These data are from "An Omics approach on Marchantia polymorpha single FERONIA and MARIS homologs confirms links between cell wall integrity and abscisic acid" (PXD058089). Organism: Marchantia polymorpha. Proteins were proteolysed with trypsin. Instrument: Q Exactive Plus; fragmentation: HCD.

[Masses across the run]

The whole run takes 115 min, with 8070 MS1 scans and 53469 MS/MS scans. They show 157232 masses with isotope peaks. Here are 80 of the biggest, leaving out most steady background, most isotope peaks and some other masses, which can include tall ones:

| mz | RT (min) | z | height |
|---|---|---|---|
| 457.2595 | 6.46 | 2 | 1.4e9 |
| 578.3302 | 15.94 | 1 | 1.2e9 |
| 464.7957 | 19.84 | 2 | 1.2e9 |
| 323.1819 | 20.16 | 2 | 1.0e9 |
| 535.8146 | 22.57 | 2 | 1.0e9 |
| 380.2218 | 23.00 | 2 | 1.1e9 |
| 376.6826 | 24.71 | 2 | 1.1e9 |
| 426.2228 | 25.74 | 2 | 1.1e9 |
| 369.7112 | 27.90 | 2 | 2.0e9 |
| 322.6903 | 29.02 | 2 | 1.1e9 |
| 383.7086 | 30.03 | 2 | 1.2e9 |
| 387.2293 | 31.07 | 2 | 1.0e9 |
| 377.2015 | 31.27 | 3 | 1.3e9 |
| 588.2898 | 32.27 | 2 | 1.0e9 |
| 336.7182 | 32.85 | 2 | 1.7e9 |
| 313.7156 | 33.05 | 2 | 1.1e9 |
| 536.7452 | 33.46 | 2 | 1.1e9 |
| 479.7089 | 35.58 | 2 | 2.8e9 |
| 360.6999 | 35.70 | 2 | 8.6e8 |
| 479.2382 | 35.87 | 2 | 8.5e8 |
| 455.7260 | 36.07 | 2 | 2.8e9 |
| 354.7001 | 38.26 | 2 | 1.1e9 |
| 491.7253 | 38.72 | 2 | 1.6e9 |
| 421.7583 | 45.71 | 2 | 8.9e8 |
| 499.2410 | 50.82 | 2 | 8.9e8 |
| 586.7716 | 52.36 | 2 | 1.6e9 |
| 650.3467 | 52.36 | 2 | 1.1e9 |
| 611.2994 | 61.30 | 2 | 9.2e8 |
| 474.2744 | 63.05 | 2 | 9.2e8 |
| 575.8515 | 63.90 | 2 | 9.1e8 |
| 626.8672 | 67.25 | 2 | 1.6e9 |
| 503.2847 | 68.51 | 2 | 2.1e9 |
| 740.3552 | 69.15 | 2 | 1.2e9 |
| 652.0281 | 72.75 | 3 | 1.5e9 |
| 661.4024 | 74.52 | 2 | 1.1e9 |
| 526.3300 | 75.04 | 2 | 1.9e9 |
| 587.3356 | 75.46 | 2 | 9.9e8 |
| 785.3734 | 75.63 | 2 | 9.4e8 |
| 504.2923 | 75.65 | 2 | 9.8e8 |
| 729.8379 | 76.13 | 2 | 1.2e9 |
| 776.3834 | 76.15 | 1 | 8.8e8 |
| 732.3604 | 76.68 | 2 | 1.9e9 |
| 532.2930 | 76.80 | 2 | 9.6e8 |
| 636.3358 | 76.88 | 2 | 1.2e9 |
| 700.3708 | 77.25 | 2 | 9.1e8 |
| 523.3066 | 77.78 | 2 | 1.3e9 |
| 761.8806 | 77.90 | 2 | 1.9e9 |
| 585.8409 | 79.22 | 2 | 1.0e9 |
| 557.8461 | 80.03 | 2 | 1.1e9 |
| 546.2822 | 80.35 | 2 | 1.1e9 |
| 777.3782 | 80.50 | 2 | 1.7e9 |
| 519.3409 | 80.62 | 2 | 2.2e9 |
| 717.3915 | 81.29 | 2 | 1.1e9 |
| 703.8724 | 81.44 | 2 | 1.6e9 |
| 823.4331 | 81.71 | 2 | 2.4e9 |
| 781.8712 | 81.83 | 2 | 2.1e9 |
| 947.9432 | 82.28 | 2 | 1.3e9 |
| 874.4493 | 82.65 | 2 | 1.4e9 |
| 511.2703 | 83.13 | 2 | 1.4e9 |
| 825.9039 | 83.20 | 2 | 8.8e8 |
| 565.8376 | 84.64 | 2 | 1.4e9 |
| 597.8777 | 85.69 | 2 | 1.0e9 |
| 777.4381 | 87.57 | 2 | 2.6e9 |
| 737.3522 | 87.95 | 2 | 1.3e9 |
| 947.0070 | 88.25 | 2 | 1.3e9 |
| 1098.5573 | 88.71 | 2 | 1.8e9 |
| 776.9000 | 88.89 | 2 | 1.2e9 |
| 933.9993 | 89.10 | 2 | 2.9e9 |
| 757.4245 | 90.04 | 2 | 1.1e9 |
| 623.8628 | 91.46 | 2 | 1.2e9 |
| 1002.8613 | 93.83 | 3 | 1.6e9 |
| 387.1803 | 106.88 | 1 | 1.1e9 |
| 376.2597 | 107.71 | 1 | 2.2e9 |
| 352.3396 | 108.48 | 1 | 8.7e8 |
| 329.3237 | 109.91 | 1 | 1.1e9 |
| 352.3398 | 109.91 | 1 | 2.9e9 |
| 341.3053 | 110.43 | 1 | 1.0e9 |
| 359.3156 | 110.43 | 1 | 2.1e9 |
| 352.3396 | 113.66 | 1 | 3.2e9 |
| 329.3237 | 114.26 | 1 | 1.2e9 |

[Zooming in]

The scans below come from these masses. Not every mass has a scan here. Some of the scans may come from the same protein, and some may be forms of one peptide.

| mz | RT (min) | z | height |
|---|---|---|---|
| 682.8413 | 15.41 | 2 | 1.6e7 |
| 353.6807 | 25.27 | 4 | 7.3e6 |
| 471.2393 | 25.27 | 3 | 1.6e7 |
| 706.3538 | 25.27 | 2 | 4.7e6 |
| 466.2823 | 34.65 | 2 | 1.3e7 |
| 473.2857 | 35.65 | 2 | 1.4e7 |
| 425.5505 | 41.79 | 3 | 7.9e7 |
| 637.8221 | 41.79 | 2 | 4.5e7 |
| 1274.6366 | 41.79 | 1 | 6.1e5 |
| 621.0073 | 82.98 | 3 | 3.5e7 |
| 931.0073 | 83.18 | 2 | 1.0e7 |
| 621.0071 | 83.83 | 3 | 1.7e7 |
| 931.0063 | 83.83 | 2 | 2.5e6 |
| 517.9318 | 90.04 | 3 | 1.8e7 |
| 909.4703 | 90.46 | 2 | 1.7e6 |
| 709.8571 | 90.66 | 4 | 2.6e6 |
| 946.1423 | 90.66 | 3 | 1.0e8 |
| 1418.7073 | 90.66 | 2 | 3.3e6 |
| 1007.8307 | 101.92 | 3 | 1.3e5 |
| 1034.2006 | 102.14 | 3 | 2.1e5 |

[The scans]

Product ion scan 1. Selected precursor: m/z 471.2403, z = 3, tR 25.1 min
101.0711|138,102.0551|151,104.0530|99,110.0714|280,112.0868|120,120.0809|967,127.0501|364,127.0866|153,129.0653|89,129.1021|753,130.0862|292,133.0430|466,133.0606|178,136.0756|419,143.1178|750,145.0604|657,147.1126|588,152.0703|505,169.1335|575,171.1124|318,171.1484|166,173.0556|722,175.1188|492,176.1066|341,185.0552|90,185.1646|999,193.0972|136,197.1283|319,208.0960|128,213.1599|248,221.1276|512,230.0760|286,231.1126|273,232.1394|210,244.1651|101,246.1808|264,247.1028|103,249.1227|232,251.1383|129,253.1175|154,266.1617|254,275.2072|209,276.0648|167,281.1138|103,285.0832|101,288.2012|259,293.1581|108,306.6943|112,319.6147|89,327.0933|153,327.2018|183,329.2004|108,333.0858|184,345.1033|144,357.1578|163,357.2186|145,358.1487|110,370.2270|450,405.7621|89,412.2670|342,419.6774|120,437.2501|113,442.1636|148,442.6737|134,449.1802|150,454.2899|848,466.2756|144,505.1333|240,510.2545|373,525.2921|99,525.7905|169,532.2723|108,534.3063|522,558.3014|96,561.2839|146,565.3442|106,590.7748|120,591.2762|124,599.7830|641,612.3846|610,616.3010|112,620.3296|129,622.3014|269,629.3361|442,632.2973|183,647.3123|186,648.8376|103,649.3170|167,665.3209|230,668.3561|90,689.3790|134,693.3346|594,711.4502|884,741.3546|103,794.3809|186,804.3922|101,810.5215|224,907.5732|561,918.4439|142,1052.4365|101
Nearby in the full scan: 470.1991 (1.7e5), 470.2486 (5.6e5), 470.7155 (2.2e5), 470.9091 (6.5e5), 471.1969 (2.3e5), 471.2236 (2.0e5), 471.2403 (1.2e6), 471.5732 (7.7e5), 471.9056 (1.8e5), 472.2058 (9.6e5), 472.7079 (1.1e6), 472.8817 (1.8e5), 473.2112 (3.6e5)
Peak labels:
147.1126 → y1
275.2072 → y2
412.2670 → y3
612.3846 → y5
306.6943 → y5++
711.4502 → y6
810.5215 → y7
405.7621 → y7++
907.5732 → y8
454.2899 → y8++
534.3063 → y9++
620.3296 → y11++
648.8376 → y12++
173.0556 → b2
230.0760 → b3
345.1033 → b4
505.1333 → b5
129.1021 → y1-H2O
130.0862 → y1-NH3
525.7905 → y9-NH3++
327.0933 → b4-H2O
145.0604 → a2
333.0858 → GDC(cam) internal
357.1578 → C(cam)PV internal
437.2501 → VSIH internal
466.2756 → SIHK internal
110.0714 → immonium H
133.0430 → immonium C(cam)
Interpretation: DGGDC(cam)PVVSIHKK - 0.99

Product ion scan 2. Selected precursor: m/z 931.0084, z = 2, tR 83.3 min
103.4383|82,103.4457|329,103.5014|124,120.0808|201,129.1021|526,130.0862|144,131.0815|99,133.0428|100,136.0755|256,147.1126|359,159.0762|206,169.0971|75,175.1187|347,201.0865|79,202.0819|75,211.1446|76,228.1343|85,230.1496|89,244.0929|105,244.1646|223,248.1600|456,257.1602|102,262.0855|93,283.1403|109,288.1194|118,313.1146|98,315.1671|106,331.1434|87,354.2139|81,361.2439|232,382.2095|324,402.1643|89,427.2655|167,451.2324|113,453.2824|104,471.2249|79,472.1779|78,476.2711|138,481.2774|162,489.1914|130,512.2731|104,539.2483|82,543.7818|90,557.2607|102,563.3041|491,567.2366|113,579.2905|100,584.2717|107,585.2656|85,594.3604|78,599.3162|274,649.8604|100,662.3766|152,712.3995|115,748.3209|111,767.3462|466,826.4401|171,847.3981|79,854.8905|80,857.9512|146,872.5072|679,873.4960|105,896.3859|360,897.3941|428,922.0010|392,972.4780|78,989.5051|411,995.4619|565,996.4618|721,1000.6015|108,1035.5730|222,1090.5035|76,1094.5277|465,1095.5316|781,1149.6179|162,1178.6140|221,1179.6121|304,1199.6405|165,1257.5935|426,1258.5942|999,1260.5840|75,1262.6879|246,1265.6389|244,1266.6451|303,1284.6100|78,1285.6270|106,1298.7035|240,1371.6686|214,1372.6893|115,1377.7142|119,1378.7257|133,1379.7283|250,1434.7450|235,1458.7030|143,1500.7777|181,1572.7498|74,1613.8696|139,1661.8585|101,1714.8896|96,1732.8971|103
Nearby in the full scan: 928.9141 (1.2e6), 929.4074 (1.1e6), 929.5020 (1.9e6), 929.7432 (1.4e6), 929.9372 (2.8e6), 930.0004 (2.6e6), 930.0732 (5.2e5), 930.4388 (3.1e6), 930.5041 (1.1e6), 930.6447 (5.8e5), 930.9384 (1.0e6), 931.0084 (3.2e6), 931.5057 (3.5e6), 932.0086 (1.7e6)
Peak labels:
147.1126 → y1
248.1600 → y2
361.2439 → y3
476.2711 → y4
563.3041 → y5
662.3766 → y6
872.5072 → y8
1035.5730 → y9
1149.6179 → y10
1262.6879 → y11
1377.7142 → y12
1434.7450 → y13
1661.8585 → y16
1732.8971 → y17
257.1602 → b3
427.2655 → b5
599.3162 → b7
712.3995 → b8
826.4401 → b9
989.5051 → b10
543.7818 → b11++
1199.6405 → b12
1298.7035 → b13
649.8604 → b13++
1500.7777 → b15
1613.8696 → b16
1714.8896 → b17
857.9512 → b17++
129.1021 → y1-H2O
130.0862 → y1-NH3
230.1496 → y2-H2O
972.4780 → b10-NH3
922.0010 → precursor-H2O++
228.1343 → GGL internal
512.2731 → PLVSD internal
136.0755 → immonium Y
1378.7257 → y12 isotope
Interpretation: KAGGLGDLNYPLVSDLTK - 0.99
Probably mixed in: SAENSLYVVEGMQFER, charge 2, m/z 929.93; its peaks: b2 159.0762, y1 175.1187, b3 288.1194, b4 402.1643, y3 451.2324, b5 489.1914, y4 579.2905, y6 767.3462, y7 896.3859, y8 995.4619, y9 1094.5277, y10 1257.5935

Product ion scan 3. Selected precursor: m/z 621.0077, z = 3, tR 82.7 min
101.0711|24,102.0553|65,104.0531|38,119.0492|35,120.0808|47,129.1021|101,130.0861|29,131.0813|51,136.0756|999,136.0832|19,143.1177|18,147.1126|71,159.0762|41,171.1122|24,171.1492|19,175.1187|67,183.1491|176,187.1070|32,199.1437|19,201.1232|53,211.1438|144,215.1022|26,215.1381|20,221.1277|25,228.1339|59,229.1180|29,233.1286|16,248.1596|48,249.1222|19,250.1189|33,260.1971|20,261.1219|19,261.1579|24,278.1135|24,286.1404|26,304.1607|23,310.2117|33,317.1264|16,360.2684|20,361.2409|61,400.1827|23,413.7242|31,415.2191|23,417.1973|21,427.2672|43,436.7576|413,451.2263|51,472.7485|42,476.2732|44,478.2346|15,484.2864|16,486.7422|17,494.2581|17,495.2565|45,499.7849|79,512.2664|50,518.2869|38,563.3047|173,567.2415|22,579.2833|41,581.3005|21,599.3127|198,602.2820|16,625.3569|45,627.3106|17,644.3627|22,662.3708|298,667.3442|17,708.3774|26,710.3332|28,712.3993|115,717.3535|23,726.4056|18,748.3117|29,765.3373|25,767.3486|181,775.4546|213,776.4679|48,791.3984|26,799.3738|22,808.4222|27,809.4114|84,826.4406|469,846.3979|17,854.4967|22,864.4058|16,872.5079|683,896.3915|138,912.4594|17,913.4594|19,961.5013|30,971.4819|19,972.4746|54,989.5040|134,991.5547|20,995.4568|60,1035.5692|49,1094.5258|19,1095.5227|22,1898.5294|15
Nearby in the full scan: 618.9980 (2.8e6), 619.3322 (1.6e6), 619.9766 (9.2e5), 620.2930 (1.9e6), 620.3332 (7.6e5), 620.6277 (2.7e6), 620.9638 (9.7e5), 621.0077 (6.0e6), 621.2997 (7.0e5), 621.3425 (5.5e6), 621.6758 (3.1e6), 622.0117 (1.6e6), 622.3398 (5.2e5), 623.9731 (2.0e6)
Same neutral mass as scan 2, at another charge. The peaks in common include scan 2's y1, y2, y3, y4, y5, y6, y8 and y9.
Peak labels:
147.1126 → y1
248.1596 → y2
361.2409 → y3
476.2732 → y4
563.3047 → y5
662.3708 → y6
775.4546 → y7
872.5079 → y8
436.7576 → y8++
1035.5692 → y9
518.2869 → y9++
427.2672 → b5
484.2864 → b6
599.3127 → b7
712.3993 → b8
826.4406 → b9
413.7242 → b9++
989.5040 → b10
495.2565 → b10++
129.1021 → y1-H2O
130.0861 → y1-NH3
644.3627 → y6-H2O
854.4967 → y8-H2O
120.0808 → b3-H2O++
581.3005 → b7-H2O
808.4222 → b9-H2O
809.4114 → b9-NH3
972.4746 → b10-NH3
486.7422 → b10-NH3++
143.1177 → GL-CO internal
171.1122 → GL internal
183.1491 → PL-CO internal
187.1070 → VS internal
201.1232 → DL-CO internal
211.1438 → PL internal
215.1381 → LT internal
228.1339 → LN internal
229.1180 → DL internal
233.1286 → YP-CO internal
250.1189 → NY-CO internal
261.1219 → YP internal
278.1135 → NY internal
286.1404 → LGD internal
310.2117 → PLV internal
400.1827 → GDLN internal
415.2191 → LVSD internal
417.1973 → SDLT internal
625.3569 → PLVSDL internal
136.0756 → immonium Y
Interpretation: KAGGLGDLNYPLVSDLTK - 0.99

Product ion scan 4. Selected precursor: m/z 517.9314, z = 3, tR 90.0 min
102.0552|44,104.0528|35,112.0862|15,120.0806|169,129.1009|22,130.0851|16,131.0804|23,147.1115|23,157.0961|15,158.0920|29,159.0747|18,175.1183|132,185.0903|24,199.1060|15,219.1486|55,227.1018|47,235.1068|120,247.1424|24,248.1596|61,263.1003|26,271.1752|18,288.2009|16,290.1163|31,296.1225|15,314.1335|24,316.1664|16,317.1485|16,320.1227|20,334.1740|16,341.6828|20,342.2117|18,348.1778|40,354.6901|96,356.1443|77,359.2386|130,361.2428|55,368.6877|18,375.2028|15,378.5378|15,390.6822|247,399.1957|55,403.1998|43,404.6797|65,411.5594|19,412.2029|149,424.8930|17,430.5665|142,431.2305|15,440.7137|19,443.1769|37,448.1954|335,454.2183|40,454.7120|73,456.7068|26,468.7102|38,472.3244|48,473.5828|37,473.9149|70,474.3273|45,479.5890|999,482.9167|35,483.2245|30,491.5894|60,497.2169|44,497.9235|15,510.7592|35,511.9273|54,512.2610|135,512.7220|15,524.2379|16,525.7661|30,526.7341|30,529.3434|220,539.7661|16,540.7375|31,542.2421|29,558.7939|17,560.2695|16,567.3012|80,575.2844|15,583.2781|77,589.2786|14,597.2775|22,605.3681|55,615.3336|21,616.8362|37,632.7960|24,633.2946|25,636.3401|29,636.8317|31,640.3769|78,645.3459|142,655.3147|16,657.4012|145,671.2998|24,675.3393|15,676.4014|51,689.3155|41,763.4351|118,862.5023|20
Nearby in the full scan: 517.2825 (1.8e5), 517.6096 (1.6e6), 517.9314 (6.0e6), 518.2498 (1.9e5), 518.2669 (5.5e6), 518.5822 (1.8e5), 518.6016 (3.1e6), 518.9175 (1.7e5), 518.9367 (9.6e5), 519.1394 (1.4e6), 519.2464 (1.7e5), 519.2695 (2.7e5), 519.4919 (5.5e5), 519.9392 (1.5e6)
Peak labels:
175.1183 → y1
288.2009 → y2
359.2386 → y3
472.3244 → y4
529.3434 → y5
657.4012 → y6
454.2183 → y8++
510.7592 → y9++
567.3012 → y10++
616.8362 → y11++
411.5594 → y11+++
645.3459 → y12++
430.5665 → y12+++
479.5890 → y13+++
263.1003 → b2
320.1227 → b3
158.0920 → y1-NH3
271.1752 → y2-NH3
342.2117 → y3-NH3
640.3769 → y6-NH3
636.3401 → y12-H2O++
636.8317 → y12-NH3++
235.1068 → a2
511.9273 → precursor-H2O+++
512.2610 → precursor-NH3+++
112.0862 → immonium R-NH3
120.0806 → immonium F
Interpretation: DFGVLIPDQGIALR plus a calcium ion in place of two protons (+37.947 Da), site not determined - 0.90

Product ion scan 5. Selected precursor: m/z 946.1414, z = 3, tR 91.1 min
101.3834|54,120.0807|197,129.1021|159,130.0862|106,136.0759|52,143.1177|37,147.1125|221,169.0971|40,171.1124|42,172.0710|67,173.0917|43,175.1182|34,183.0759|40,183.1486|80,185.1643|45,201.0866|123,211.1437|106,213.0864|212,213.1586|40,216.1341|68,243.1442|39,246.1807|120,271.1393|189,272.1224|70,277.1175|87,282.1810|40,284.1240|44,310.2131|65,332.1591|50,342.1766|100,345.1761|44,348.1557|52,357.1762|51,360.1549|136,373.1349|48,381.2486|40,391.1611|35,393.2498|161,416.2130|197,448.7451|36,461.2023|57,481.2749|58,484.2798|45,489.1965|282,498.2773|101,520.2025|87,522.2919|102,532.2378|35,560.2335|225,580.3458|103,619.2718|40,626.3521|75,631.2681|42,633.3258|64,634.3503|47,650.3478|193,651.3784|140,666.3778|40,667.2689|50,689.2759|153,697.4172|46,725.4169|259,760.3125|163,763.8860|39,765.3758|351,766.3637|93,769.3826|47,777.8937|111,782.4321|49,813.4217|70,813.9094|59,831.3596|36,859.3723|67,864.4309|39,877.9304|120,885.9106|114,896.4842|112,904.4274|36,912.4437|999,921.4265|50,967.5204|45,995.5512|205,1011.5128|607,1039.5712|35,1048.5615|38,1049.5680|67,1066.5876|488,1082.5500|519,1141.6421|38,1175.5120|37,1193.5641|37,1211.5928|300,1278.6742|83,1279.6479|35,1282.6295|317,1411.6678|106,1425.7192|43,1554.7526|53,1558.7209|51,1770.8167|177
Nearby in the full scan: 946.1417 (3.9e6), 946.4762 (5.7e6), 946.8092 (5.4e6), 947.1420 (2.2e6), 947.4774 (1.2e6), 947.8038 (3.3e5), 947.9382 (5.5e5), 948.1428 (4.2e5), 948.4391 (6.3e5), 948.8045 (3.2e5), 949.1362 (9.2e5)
Peak labels:
147.1125 → y1
246.1807 → y2
393.2498 → y3
522.2919 → y4
650.3478 → y5
765.3758 → y6
912.4437 → y7
1011.5128 → y8
1082.5500 → y9
1211.5928 → y10
1282.6295 → y11
1411.6678 → y12
1770.8167 → y15
885.9106 → y15++
921.4265 → y16++
216.1341 → b2
345.1761 → b3
173.0917 → b3++
416.2130 → b4
626.3521 → b6
725.4169 → b7
782.4321 → b8
896.4842 → b9
448.7451 → b9++
995.5512 → b10
498.2773 → b10++
1066.5876 → b11
1278.6742 → b13
777.8937 → b15++
877.9304 → b17++
129.1021 → y1-H2O
130.0862 → y1-NH3
633.3258 → y5-NH3
1049.5680 → b11-NH3
769.3826 → b15-NH3++
143.1177 → VA-CO internal
169.0971 → AP internal
171.1124 → VA internal
172.0710 → GN internal
183.0759 → EA-H2O internal
183.1486 → PL-CO internal
185.1643 → LV-CO internal
201.0866 → EA internal
211.1437 → PL internal
213.0864 → PD internal
213.1586 → LV internal
271.1393 → VGN internal
272.1224 → AEA internal
277.1175 → FE internal
282.1810 → APL internal
284.1240 → APD internal
310.2131 → PLV internal
342.1766 → GNVA internal
348.1557 → FEA internal
360.1549 → PDF internal
373.1349 → DQE internal
381.2486 → APLV internal
391.1611 → FDQ internal
481.2749 → PLVGN internal
489.1965 → PDFE internal
520.2025 → FDQE internal
560.2335 → PDFEA internal
580.3458 → PLVGNV internal
689.2759 → PDFEAE internal
120.0807 → immonium F
Interpretation: SKEAPLVGNVAPDFEAEAVFDQEFVK - 0.99

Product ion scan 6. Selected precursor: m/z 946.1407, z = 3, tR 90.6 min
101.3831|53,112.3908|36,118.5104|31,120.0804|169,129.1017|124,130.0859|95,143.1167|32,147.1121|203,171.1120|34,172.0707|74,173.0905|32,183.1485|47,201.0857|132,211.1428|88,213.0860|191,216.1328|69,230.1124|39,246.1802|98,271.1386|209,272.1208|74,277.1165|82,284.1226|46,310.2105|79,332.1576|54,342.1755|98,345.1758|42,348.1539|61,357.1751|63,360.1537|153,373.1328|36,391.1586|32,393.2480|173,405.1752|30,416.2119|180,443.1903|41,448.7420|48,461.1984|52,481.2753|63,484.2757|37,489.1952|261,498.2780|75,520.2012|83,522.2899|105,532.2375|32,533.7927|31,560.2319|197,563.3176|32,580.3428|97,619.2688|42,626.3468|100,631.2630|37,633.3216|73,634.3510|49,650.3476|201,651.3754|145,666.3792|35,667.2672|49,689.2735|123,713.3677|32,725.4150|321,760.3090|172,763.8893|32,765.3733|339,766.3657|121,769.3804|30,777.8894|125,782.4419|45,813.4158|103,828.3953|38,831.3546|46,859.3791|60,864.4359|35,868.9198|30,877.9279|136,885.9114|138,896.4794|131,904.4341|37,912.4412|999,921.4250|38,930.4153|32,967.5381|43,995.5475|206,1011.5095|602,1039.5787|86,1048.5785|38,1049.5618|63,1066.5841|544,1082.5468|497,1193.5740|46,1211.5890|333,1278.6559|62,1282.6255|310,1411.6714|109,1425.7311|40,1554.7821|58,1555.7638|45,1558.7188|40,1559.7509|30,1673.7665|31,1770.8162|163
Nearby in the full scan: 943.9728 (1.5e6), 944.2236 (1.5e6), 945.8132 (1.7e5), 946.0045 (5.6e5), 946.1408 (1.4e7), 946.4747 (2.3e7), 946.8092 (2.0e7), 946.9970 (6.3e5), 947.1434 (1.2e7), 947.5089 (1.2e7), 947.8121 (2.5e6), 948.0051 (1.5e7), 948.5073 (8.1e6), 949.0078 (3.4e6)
Same precursor as scan 5. Recurring here: that scan's y8, y9, y10, y11, y12, y15, y15++ and y16++.
Peak labels:
147.1121 → y1
246.1802 → y2
393.2480 → y3
522.2899 → y4
650.3476 → y5
765.3733 → y6
912.4412 → y7
1011.5095 → y8
1082.5468 → y9
1211.5890 → y10
1282.6255 → y11
1411.6714 → y12
1673.7665 → y14
1770.8162 → y15
885.9114 → y15++
921.4250 → y16++
216.1328 → b2
345.1758 → b3
173.0905 → b3++
416.2119 → b4
626.3468 → b6
725.4150 → b7
782.4419 → b8
896.4794 → b9
448.7420 → b9++
995.5475 → b10
498.2780 → b10++
1066.5841 → b11
533.7927 → b11++
1278.6559 → b13
1425.7311 → b14
713.3677 → b14++
1554.7821 → b15
777.8894 → b15++
813.4158 → b16++
877.9279 → b17++
129.1017 → y1-H2O
130.0859 → y1-NH3
633.3216 → y5-NH3
1193.5740 → y10-H2O
1048.5785 → b11-H2O
1049.5618 → b11-NH3
769.3804 → b15-NH3++
868.9198 → b17-H2O++
904.4341 → b18-H2O++
143.1167 → VA-CO internal
171.1120 → VA internal
172.0707 → GN internal
183.1485 → PL-CO internal
201.0857 → EA internal
211.1428 → PL internal
213.0860 → PD internal
271.1386 → VGN internal
272.1208 → AEA internal
277.1165 → FE internal
284.1226 → APD internal
310.2105 → PLV internal
342.1755 → GNVA internal
348.1539 → FEA internal
360.1537 → PDF internal
373.1328 → DQE internal
391.1586 → FDQ internal
405.1752 → QEF internal
481.2753 → PLVGN internal
489.1952 → PDFE internal
520.2012 → FDQE internal
560.2319 → PDFEA internal
580.3428 → PLVGNV internal
689.2735 → PDFEAE internal
120.0804 → immonium F
Interpretation: SKEAPLVGNVAPDFEAEAVFDQEFVK - 0.99

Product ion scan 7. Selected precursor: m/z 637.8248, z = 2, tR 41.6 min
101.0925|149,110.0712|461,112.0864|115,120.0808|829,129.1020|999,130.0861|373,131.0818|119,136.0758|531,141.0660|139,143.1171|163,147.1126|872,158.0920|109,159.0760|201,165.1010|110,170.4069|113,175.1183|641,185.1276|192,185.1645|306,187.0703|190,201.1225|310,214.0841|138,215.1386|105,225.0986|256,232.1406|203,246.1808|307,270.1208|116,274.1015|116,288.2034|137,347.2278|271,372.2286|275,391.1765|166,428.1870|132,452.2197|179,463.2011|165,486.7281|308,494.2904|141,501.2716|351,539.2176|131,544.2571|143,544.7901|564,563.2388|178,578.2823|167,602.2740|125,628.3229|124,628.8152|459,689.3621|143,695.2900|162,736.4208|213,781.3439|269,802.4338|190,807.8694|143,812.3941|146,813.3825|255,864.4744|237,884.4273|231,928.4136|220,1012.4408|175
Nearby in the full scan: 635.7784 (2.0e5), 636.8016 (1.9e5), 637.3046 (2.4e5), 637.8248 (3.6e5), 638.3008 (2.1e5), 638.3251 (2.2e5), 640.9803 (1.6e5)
Peak labels:
147.1126 → y1
246.1808 → y2
347.2278 → y3
494.2904 → y4
736.4208 → y6
864.4744 → y7
501.2716 → y8++
544.7901 → y9++
187.0703 → b2
274.1015 → b3
539.2176 → b5
781.3439 → b7
391.1765 → b7++
928.4136 → b8
129.1020 → y1-H2O
130.0861 → y1-NH3
1012.4408 → b9-NH3
159.0760 → a2
628.8152 → precursor-H2O++
201.1225 → TV internal
225.0986 → SH internal
110.0712 → immonium H
120.0808 → immonium F
Interpretation: GESHQELFTVK - 0.99

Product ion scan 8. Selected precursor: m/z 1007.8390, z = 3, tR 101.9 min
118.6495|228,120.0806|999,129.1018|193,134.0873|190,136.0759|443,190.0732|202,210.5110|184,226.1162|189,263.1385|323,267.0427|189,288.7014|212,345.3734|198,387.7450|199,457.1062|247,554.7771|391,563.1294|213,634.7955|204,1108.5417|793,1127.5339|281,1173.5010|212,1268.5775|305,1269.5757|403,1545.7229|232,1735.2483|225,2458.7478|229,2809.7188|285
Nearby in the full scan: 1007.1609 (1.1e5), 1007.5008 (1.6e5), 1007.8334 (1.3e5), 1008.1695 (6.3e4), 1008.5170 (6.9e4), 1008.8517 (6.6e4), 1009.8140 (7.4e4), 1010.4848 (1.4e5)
Peak labels:
1108.5417 → y10
554.7771 → y10++
1268.5775 → y11
634.7955 → y11++
263.1385 → b2
129.1018 → y1-H2O
120.0806 → immonium F
136.0759 → immonium Y
1269.5757 → y11 isotope
Interpretation: YVVLFFYPLDFTFVC(cam)PTEITAFSDK via the M+2 peak - 0.60

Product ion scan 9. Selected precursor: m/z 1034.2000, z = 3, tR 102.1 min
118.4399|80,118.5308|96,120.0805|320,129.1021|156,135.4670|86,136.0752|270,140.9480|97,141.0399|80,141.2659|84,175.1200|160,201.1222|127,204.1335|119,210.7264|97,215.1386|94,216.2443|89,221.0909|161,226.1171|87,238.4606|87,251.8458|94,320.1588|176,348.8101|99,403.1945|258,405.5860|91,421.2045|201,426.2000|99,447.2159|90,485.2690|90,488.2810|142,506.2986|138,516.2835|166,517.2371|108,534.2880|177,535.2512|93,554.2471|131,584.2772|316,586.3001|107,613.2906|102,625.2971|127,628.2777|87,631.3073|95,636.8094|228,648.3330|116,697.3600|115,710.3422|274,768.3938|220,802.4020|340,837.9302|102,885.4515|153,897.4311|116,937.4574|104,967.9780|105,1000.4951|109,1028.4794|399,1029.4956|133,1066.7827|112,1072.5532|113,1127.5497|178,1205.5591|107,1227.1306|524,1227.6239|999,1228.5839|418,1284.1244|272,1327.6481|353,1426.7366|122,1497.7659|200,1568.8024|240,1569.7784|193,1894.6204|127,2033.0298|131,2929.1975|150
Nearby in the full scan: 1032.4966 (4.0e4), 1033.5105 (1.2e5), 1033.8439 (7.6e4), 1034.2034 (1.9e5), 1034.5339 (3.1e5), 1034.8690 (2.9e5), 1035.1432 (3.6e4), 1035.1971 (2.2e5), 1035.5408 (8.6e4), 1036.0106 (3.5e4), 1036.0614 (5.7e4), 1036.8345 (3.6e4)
Peak labels:
204.1335 → y2
447.2159 → y4
584.2772 → y5
697.3600 → y6
768.3938 → y7
897.4311 → y8
1028.4794 → y9
1127.5497 → y10
1228.5839 → y11
1327.6481 → y12
1426.7366 → y13
1497.7659 → y14
1568.8024 → y15
1227.1306 → y23++
1284.1244 → y24++
221.0909 → b2
320.1588 → b3
421.2045 → b4
534.2880 → b5
648.3330 → b6
129.1021 → y1-H2O
403.1945 → b4-H2O
516.2835 → b5-H2O
631.3073 → b6-NH3
506.2986 → a5
201.1222 → VT internal
215.1386 → TI internal
120.0805 → immonium F
136.0752 → immonium Y
1227.6239 → y23++ isotope
Interpretation: YGVTINPNVDQAFIAAVVTVMEAIHNEGK - 0.99

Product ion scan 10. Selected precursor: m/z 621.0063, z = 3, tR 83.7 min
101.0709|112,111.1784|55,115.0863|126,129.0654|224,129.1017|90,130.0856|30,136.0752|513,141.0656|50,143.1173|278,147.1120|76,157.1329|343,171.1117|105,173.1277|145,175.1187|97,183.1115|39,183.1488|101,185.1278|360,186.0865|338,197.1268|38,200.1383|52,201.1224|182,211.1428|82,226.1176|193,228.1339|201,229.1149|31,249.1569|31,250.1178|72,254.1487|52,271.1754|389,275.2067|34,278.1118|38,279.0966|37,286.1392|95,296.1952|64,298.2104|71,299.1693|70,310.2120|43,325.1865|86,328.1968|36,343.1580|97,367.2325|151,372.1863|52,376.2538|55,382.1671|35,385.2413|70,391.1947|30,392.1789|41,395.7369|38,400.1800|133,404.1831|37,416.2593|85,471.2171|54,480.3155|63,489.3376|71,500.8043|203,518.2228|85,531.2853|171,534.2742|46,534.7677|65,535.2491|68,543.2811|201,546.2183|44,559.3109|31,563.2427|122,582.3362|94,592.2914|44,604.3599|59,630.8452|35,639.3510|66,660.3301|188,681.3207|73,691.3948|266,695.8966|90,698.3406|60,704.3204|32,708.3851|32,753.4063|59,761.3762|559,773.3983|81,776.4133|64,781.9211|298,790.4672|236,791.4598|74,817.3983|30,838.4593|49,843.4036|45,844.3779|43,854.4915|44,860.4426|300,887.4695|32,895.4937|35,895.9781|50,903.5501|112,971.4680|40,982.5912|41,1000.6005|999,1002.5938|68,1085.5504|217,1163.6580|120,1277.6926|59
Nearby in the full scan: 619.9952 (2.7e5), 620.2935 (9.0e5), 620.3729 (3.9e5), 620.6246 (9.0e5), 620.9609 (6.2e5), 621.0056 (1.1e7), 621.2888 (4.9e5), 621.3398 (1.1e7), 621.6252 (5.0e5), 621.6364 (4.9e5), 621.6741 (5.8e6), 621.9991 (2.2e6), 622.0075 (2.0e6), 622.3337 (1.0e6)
Peak labels:
147.1120 → y1
275.2067 → y2
376.2538 → y3
489.3376 → y4
604.3599 → y5
691.3948 → y6
790.4672 → y7
395.7369 → y7++
903.5501 → y8
1000.6005 → y9
500.8043 → y9++
1163.6580 → y10
582.3362 → y10++
1277.6926 → y11
639.3510 → y11++
695.8966 → y12++
753.4063 → y13++
781.9211 → y14++
838.4593 → y15++
559.3109 → y15+++
895.4937 → y17++
129.0654 → b2
186.0865 → b3
299.1693 → b4
471.2171 → b6
698.3406 → b8
129.1017 → y1-H2O
130.0856 → y1-NH3
982.5912 → y9-H2O
630.8452 → y11-NH3++
773.3983 → y14-NH3++
681.3207 → b8-NH3
843.4036 → b9-H2O
844.3779 → b9-NH3
101.0709 → a2
271.1754 → a4
143.1173 → GL-CO internal
171.1117 → GL internal
183.1488 → PL-CO internal
200.1383 → LN-CO internal
201.1224 → DL-CO internal
211.1428 → PL internal
228.1339 → LN internal
229.1149 → DL internal
250.1178 → NY-CO internal
278.1118 → NY internal
286.1392 → LGD internal
310.2120 → PLV internal
343.1580 → DLN internal
391.1947 → LNY internal
400.1800 → GDLN internal
136.0752 → immonium Y
Interpretation: AGGLGDLNYPLVSDLTKK - 0.99

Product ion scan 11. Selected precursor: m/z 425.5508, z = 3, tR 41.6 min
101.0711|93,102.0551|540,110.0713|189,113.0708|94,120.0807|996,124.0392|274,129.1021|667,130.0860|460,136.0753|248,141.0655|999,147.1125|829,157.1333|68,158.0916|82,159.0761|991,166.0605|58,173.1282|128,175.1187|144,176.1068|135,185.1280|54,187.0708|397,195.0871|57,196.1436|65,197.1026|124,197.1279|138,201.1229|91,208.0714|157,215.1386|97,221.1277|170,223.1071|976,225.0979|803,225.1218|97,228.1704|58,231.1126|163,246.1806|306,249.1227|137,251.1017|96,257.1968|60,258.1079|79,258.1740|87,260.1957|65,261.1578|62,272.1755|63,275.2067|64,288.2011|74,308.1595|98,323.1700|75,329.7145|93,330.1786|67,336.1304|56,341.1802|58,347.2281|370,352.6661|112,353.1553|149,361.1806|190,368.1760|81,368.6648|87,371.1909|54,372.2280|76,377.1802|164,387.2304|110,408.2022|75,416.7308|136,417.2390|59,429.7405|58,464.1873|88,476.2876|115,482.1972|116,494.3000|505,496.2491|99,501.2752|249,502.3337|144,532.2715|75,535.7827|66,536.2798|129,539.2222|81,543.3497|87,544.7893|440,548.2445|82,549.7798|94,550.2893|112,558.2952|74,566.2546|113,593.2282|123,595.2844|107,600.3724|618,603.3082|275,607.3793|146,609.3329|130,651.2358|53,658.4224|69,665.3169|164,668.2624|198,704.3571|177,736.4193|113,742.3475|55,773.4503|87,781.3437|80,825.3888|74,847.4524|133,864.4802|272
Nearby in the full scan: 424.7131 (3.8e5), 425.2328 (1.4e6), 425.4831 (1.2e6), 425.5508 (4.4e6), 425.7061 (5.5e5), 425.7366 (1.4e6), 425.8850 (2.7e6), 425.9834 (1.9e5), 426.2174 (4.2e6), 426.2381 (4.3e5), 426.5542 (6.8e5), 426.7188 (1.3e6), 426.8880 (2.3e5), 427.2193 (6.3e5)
Same neutral mass as scan 7, in a different charge state and at about the same time. Recurring here: scan 7's y1, y2, y3, y4, y6, y7, y8++ and y9++.
Peak labels:
147.1125 → y1
246.1806 → y2
347.2281 → y3
494.3000 → y4
607.3793 → y5
736.4193 → y6
864.4802 → y7
501.2752 → y8++
544.7893 → y9++
187.0708 → b2
539.2222 → b5
668.2624 → b6
781.3437 → b7
129.1021 → y1-H2O
130.0860 → y1-NH3
228.1704 → y2-H2O
476.2876 → y4-H2O
847.4524 → y7-NH3
535.7827 → y9-H2O++
536.2798 → y9-NH3++
651.2358 → b6-NH3
159.0761 → a2
353.1553 → SHQ internal
371.1909 → QEL internal
482.1972 → ESHQ internal
101.0711 → immonium Q
102.0551 → immonium E
110.0713 → immonium H
120.0807 → immonium F
Interpretation: GESHQELFTVK - 0.99

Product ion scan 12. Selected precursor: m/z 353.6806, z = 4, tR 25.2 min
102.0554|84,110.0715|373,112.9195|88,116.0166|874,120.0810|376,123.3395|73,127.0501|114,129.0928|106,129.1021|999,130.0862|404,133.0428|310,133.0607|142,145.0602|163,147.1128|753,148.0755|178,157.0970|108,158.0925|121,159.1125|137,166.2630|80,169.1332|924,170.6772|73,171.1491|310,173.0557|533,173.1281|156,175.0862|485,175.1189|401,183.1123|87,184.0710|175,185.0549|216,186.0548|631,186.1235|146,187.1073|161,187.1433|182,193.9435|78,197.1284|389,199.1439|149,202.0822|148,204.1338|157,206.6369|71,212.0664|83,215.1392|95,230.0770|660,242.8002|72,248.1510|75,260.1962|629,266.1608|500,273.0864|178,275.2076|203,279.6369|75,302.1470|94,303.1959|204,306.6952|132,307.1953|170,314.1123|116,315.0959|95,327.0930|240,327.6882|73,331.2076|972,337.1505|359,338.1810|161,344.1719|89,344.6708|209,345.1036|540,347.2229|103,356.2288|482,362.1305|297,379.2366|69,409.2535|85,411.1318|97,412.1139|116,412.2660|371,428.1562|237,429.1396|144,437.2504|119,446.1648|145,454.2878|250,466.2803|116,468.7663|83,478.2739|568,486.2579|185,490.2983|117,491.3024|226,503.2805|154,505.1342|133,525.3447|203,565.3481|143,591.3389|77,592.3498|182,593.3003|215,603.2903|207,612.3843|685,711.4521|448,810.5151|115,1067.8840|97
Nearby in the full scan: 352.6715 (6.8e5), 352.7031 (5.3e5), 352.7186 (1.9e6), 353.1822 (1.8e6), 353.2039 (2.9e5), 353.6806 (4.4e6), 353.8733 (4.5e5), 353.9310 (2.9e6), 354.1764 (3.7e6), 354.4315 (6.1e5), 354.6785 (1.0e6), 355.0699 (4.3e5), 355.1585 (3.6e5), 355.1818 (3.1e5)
Same neutral mass as scan 1, at another charge and at about the same time. The peaks in common include scan 1's y1, y2, y3, y5, y5++, y6, y7 and y8++.
Peak labels:
147.1128 → y1
275.2076 → y2
412.2660 → y3
206.6369 → y3++
612.3843 → y5
306.6952 → y5++
711.4521 → y6
356.2288 → y6++
810.5151 → y7
454.2878 → y8++
303.1959 → y8+++
173.0557 → b2
230.0770 → b3
345.1036 → b4
505.1342 → b5
129.1021 → y1-H2O
130.0862 → y1-NH3
347.2229 → y6-H2O++
212.0664 → b3-H2O
327.0930 → b4-H2O
145.0602 → a2
202.0822 → a3
338.1810 → SIH internal
437.2504 → VSIH internal
466.2803 → SIHK internal
110.0715 → immonium H
133.0428 → immonium C(cam)
Interpretation: DGGDC(cam)PVVSIHKK - 0.99

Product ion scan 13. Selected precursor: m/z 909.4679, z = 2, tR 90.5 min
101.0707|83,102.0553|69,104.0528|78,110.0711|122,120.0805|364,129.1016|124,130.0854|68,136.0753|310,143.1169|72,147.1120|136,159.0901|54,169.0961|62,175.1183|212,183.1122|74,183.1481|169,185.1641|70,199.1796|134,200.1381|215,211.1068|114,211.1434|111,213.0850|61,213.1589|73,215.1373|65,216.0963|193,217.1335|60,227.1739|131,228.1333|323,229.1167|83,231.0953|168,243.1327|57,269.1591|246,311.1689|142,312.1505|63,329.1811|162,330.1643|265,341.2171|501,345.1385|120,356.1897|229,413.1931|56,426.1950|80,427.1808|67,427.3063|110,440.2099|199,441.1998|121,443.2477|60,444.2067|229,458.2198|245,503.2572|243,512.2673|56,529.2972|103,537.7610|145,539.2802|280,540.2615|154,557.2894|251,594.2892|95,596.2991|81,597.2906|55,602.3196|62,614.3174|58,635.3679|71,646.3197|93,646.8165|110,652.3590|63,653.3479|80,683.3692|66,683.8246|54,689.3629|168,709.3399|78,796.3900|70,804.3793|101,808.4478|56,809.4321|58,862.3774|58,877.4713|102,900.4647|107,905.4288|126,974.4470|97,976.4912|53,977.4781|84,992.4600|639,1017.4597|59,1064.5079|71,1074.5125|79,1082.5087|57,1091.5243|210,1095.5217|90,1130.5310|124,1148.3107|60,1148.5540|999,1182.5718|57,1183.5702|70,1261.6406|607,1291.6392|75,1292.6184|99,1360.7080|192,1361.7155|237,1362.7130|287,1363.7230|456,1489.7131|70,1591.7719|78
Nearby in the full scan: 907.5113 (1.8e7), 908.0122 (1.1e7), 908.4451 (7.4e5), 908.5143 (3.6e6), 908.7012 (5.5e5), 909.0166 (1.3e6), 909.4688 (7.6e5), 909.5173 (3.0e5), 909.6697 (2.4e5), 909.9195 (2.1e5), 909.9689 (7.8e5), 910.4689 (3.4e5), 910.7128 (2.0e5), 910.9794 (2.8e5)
Peak labels:
269.1591 → y2
356.1897 → y3
503.2572 → y4
602.3196 → y5
689.3629 → y6
804.3793 → y7
905.4288 → y8
992.4600 → y9
1091.5243 → y10
1148.5540 → y11
1261.6406 → y12
1360.7080 → y13
1489.7131 → y14
228.1333 → b2
329.1811 → b3
458.2198 → b4
557.2894 → b5
444.2067 → y8-H2O++
974.4470 → y9-H2O
1130.5310 → y11-H2O
211.1068 → b2-NH3
311.1689 → b3-H2O
312.1505 → b3-NH3
440.2099 → b4-H2O
441.1998 → b4-NH3
539.2802 → b5-H2O
540.2615 → b5-NH3
652.3590 → b6-H2O
653.3479 → b6-NH3
808.4478 → b8-H2O
809.4321 → b8-NH3
200.1381 → a2
529.2972 → a5
900.4647 → precursor-H2O++
185.1641 → VI-CO internal
213.0850 → TE-H2O internal
213.1589 → VI internal
216.0963 → NT internal
229.1167 → EV internal
231.0953 → TE internal
330.1643 → TEV internal
345.1385 → NTE internal
443.2477 → TEVI internal
102.0553 → immonium E
110.0711 → immonium H
120.0805 → immonium F
1361.7155 → y13 isotope
1362.7130 → y13 2nd isotope
1363.7230 → y13 3rd isotope
Interpretation: LNTEVIGVSTDSVFSHL - 0.99

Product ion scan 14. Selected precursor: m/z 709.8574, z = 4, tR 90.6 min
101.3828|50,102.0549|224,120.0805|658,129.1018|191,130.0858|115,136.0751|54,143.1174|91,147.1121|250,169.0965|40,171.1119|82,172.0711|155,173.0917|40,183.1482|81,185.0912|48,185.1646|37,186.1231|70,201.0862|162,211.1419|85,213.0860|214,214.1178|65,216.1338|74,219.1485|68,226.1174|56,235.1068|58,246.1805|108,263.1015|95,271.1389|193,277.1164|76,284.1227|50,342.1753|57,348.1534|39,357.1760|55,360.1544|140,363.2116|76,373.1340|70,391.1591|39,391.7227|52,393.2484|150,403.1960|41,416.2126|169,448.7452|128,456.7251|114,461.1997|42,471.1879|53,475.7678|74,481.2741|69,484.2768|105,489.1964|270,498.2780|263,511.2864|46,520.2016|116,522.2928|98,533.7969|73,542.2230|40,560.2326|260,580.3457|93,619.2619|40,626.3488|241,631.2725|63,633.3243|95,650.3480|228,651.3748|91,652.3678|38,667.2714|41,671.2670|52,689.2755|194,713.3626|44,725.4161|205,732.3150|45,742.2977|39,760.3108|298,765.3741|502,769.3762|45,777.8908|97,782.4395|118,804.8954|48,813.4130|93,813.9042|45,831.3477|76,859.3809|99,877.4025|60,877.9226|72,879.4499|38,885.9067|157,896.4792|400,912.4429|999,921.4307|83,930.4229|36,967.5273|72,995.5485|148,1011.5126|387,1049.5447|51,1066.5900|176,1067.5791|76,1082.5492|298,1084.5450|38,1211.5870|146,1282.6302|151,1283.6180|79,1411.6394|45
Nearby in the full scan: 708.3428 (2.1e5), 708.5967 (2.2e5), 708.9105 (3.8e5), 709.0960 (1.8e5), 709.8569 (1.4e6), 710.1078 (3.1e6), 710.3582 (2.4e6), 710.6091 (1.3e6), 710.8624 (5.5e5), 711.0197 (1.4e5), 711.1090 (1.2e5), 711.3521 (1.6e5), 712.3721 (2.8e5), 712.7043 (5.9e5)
The same neutral mass as scan 6, at another charge and at about the same time. Shared peaks include that scan's y6, y7, y8, y9, y10, y11, y15++ and y16++.
Peak labels:
147.1121 → y1
246.1805 → y2
393.2484 → y3
522.2928 → y4
650.3480 → y5
765.3741 → y6
912.4429 → y7
456.7251 → y7++
1011.5126 → y8
1082.5492 → y9
1211.5870 → y10
1282.6302 → y11
885.9067 → y15++
921.4307 → y16++
216.1338 → b2
173.0917 → b3++
416.2126 → b4
626.3488 → b6
725.4161 → b7
363.2116 → b7++
782.4395 → b8
391.7227 → b8++
896.4792 → b9
448.7452 → b9++
995.5485 → b10
498.2780 → b10++
1066.5900 → b11
533.7969 → b11++
777.8908 → b15++
813.4130 → b16++
877.9226 → b17++
129.1018 → y1-H2O
130.0858 → y1-NH3
633.3243 → y5-NH3
877.4025 → y15-NH3++
879.4499 → b9-NH3
769.3762 → b15-NH3++
804.8954 → b16-NH3++
143.1174 → VA-CO internal
169.0965 → AP internal
171.1119 → VA internal
172.0711 → GN internal
183.1482 → PL-CO internal
185.0912 → PD-CO internal
186.1231 → NV-CO internal
201.0862 → EA internal
211.1419 → PL internal
213.0860 → PD internal
214.1178 → NV internal
235.1068 → DF-CO internal
263.1015 → DF internal
271.1389 → VGN internal
277.1164 → FE internal
284.1227 → APD internal
342.1753 → GNVA internal
348.1534 → FEA internal
360.1544 → PDF internal
373.1340 → DQE internal
391.1591 → FDQ internal
481.2741 → PLVGN internal
489.1964 → PDFE internal
520.2016 → FDQE internal
560.2326 → PDFEA internal
580.3457 → PLVGNV internal
689.2755 → PDFEAE internal
102.0549 → immonium E
120.0805 → immonium F
Interpretation: SKEAPLVGNVAPDFEAEAVFDQEFVK - 0.99

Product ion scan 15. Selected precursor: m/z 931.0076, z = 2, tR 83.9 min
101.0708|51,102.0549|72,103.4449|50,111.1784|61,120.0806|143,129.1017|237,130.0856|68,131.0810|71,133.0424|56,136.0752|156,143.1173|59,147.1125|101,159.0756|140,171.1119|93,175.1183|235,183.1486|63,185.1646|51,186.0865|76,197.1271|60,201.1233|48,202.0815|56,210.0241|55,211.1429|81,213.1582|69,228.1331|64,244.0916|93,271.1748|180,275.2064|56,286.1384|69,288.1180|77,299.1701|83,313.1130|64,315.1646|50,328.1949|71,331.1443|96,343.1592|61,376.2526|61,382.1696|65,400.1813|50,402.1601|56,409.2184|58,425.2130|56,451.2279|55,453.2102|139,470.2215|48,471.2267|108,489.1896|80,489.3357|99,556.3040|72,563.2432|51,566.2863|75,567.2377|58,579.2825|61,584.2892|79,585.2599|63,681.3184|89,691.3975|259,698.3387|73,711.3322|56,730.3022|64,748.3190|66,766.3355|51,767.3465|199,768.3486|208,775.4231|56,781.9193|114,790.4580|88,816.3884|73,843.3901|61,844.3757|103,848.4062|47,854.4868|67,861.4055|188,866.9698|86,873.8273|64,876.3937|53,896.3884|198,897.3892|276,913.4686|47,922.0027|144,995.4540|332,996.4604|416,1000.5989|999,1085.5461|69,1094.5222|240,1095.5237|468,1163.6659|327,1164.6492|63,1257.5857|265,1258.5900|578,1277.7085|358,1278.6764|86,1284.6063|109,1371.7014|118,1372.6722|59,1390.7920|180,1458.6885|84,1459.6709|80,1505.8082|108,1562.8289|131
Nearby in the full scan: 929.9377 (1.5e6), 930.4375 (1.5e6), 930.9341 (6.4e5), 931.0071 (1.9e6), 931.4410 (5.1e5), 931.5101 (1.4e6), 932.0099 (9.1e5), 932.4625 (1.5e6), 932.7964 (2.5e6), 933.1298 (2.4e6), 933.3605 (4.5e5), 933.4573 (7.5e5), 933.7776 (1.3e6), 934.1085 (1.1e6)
Same neutral mass as scan 10, at another charge and at about the same time. The peaks in common include that scan's y3, y4, y6, y7, y9, y10, y11 and y14++.
Peak labels:
147.1125 → y1
275.2064 → y2
376.2526 → y3
489.3357 → y4
691.3975 → y6
790.4580 → y7
1000.5989 → y9
1163.6659 → y10
1277.7085 → y11
1390.7920 → y12
1505.8082 → y13
1562.8289 → y14
781.9193 → y14++
866.9698 → y16++
186.0865 → b3
299.1701 → b4
471.2267 → b6
698.3387 → b8
861.4055 → b9
1372.6722 → b14
129.1017 → y1-H2O
130.0856 → y1-NH3
453.2102 → b6-H2O
566.2863 → b7-H2O
681.3184 → b8-NH3
843.3901 → b9-H2O
844.3757 → b9-NH3
101.0708 → a2
271.1748 → a4
922.0027 → precursor-H2O++
228.1331 → GGL internal
286.1384 → LGD internal
343.1592 → DLN internal
400.1813 → GDLN internal
136.0752 → immonium Y
Interpretation: AGGLGDLNYPLVSDLTKK - 0.99
Probably mixed in: SAENSLYVVEGMQFER, charge 2, m/z 929.94; its peaks: b2 159.0756, y1 175.1183, b3 288.1180, b4 402.1601, y3 451.2279, b5 489.1896, y4 579.2825, y6 767.3465, y7 896.3884, y8 995.4540, y9 1094.5222, y10 1257.5857

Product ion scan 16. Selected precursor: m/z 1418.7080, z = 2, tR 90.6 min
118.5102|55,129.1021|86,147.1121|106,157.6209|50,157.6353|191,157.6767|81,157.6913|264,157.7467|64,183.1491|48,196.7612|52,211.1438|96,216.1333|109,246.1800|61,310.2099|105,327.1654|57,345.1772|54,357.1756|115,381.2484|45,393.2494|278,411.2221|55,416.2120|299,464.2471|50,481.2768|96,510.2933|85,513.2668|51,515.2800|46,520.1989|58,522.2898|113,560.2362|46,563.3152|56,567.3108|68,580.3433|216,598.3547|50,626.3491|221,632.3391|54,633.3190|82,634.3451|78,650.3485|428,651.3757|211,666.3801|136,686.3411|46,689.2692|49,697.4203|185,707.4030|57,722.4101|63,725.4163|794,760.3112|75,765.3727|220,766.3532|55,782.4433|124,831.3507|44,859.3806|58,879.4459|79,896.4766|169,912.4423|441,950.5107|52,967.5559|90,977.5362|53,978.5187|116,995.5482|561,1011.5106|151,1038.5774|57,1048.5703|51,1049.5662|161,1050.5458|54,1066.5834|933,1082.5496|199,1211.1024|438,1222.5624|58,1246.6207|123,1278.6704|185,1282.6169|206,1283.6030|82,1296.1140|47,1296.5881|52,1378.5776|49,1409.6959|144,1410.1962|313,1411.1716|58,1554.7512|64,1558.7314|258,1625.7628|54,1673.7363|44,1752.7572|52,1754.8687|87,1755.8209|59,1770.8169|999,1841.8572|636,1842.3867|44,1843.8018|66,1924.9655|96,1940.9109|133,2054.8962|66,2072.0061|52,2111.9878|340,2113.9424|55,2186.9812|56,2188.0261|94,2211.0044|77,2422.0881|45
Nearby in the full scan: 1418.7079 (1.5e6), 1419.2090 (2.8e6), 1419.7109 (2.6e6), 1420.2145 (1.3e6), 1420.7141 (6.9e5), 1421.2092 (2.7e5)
The same neutral mass as scan 5, in a different charge state and at about the same time. Shared peaks include scan 5's y4, y5, y6, y7, y8, y9, y11 and y15.
Peak labels:
147.1121 → y1
246.1800 → y2
393.2494 → y3
522.2898 → y4
650.3485 → y5
765.3727 → y6
912.4423 → y7
1011.5106 → y8
1082.5496 → y9
1282.6169 → y11
1558.7314 → y13
1673.7363 → y14
1770.8169 → y15
1841.8572 → y16
1940.9109 → y17
2111.9878 → y19
1211.1024 → y22++
1246.6207 → y23++
216.1333 → b2
345.1772 → b3
416.2120 → b4
513.2668 → b5
626.3491 → b6
725.4163 → b7
782.4433 → b8
896.4766 → b9
995.5482 → b10
1066.5834 → b11
1278.6704 → b13
1554.7512 → b15
1754.8687 → b17
1924.9655 → b19
2072.0061 → b20
1222.5624 → b23++
1296.1140 → b24++
129.1021 → y1-H2O
632.3391 → y5-H2O
633.3190 → y5-NH3
327.1654 → b3-H2O
707.4030 → b7-H2O
879.4459 → b9-NH3
977.5362 → b10-H2O
978.5187 → b10-NH3
1048.5703 → b11-H2O
1049.5662 → b11-NH3
598.3547 → a6
697.4203 → a7
967.5559 → a10
1409.6959 → precursor-H2O++
1410.1962 → precursor-NH3++
183.1491 → PL-CO internal
211.1438 → PL internal
310.2099 → PLV internal
381.2484 → APLV internal
411.2221 → EAPL internal
481.2768 → PLVGN internal
520.1989 → FDQE internal
560.2362 → PDFEA internal
580.3433 → PLVGNV internal
Interpretation: SKEAPLVGNVAPDFEAEAVFDQEFVK - 0.99

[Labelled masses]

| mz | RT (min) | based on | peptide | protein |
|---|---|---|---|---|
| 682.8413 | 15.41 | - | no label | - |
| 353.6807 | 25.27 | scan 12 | DGGDC(cam)PVVSIHKK | Tubby C-terminal domain-containing protein (A0A176VZR2) |
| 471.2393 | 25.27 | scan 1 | DGGDC(cam)PVVSIHKK | Tubby C-terminal domain-containing protein (A0A176VZR2) |
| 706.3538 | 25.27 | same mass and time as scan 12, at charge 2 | DGGDC(cam)PVVSIHKK | Tubby C-terminal domain-containing protein (A0A176VZR2) |
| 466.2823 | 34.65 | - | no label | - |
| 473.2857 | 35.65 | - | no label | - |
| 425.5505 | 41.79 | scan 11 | GESHQELFTVK | Tubby C-terminal domain-containing protein (A0A176VZR2) |
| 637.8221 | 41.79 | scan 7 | GESHQELFTVK | Tubby C-terminal domain-containing protein (A0A176VZR2) |
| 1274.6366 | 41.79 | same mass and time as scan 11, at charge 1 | GESHQELFTVK | Tubby C-terminal domain-containing protein (A0A176VZR2) |
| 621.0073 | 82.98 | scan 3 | KAGGLGDLNYPLVSDLTK | thioredoxin-dependent peroxiredoxin (A0A176WJS1) |
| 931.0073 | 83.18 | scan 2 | KAGGLGDLNYPLVSDLTK | thioredoxin-dependent peroxiredoxin (A0A176WJS1) |
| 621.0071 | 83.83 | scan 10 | AGGLGDLNYPLVSDLTKK | thioredoxin-dependent peroxiredoxin (A0A176WJS1) |
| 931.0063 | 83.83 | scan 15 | AGGLGDLNYPLVSDLTKK | thioredoxin-dependent peroxiredoxin (A0A176WJS1) |
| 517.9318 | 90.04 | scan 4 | DFGVLIPDQGIALR + a calcium ion in place of two protons (+37.947 Da) (site open) | thioredoxin-dependent peroxiredoxin (A0A176WJS1) |
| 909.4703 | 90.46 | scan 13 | LNTEVIGVSTDSVFSHL | thioredoxin-dependent peroxiredoxin (A0A176WJS1) |
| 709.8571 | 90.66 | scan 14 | SKEAPLVGNVAPDFEAEAVFDQEFVK | thioredoxin-dependent peroxiredoxin (A0A176WJS1) |
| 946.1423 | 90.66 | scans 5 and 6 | SKEAPLVGNVAPDFEAEAVFDQEFVK | thioredoxin-dependent peroxiredoxin (A0A176WJS1) |
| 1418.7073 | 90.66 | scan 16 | SKEAPLVGNVAPDFEAEAVFDQEFVK | thioredoxin-dependent peroxiredoxin (A0A176WJS1) |
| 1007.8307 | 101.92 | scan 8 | YVVLFFYPLDFTFVC(cam)PTEITAFSDK via the M+2 peak (uncertain) | thioredoxin-dependent peroxiredoxin (A0A176WJS1), if the peptide is right |
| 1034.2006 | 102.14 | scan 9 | YGVTINPNVDQAFIAAVVTVMEAIHNEGK | Tubby C-terminal domain-containing protein (A0A176VZR2) |

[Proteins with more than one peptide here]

- Scans 1, 7, 9, 11 and 12: 3 peptides of Tubby C-terminal domain-containing protein (AXG93_3040s1160, A0A176VZR2). These scans cover residues 61-73, 86-96 and 161-189 of its 203 residues.
- Scans 2, 3, 4, 5, 6, 10, 13, 14, 15 and 16: 5 peptides of thioredoxin-dependent peroxiredoxin (AXG93_3822s1160, A0A176WJS1). These scans cover residues 78-103, 145-161, 169-187 and 191-204 of its 275 residues. Scan 8 may belong here too.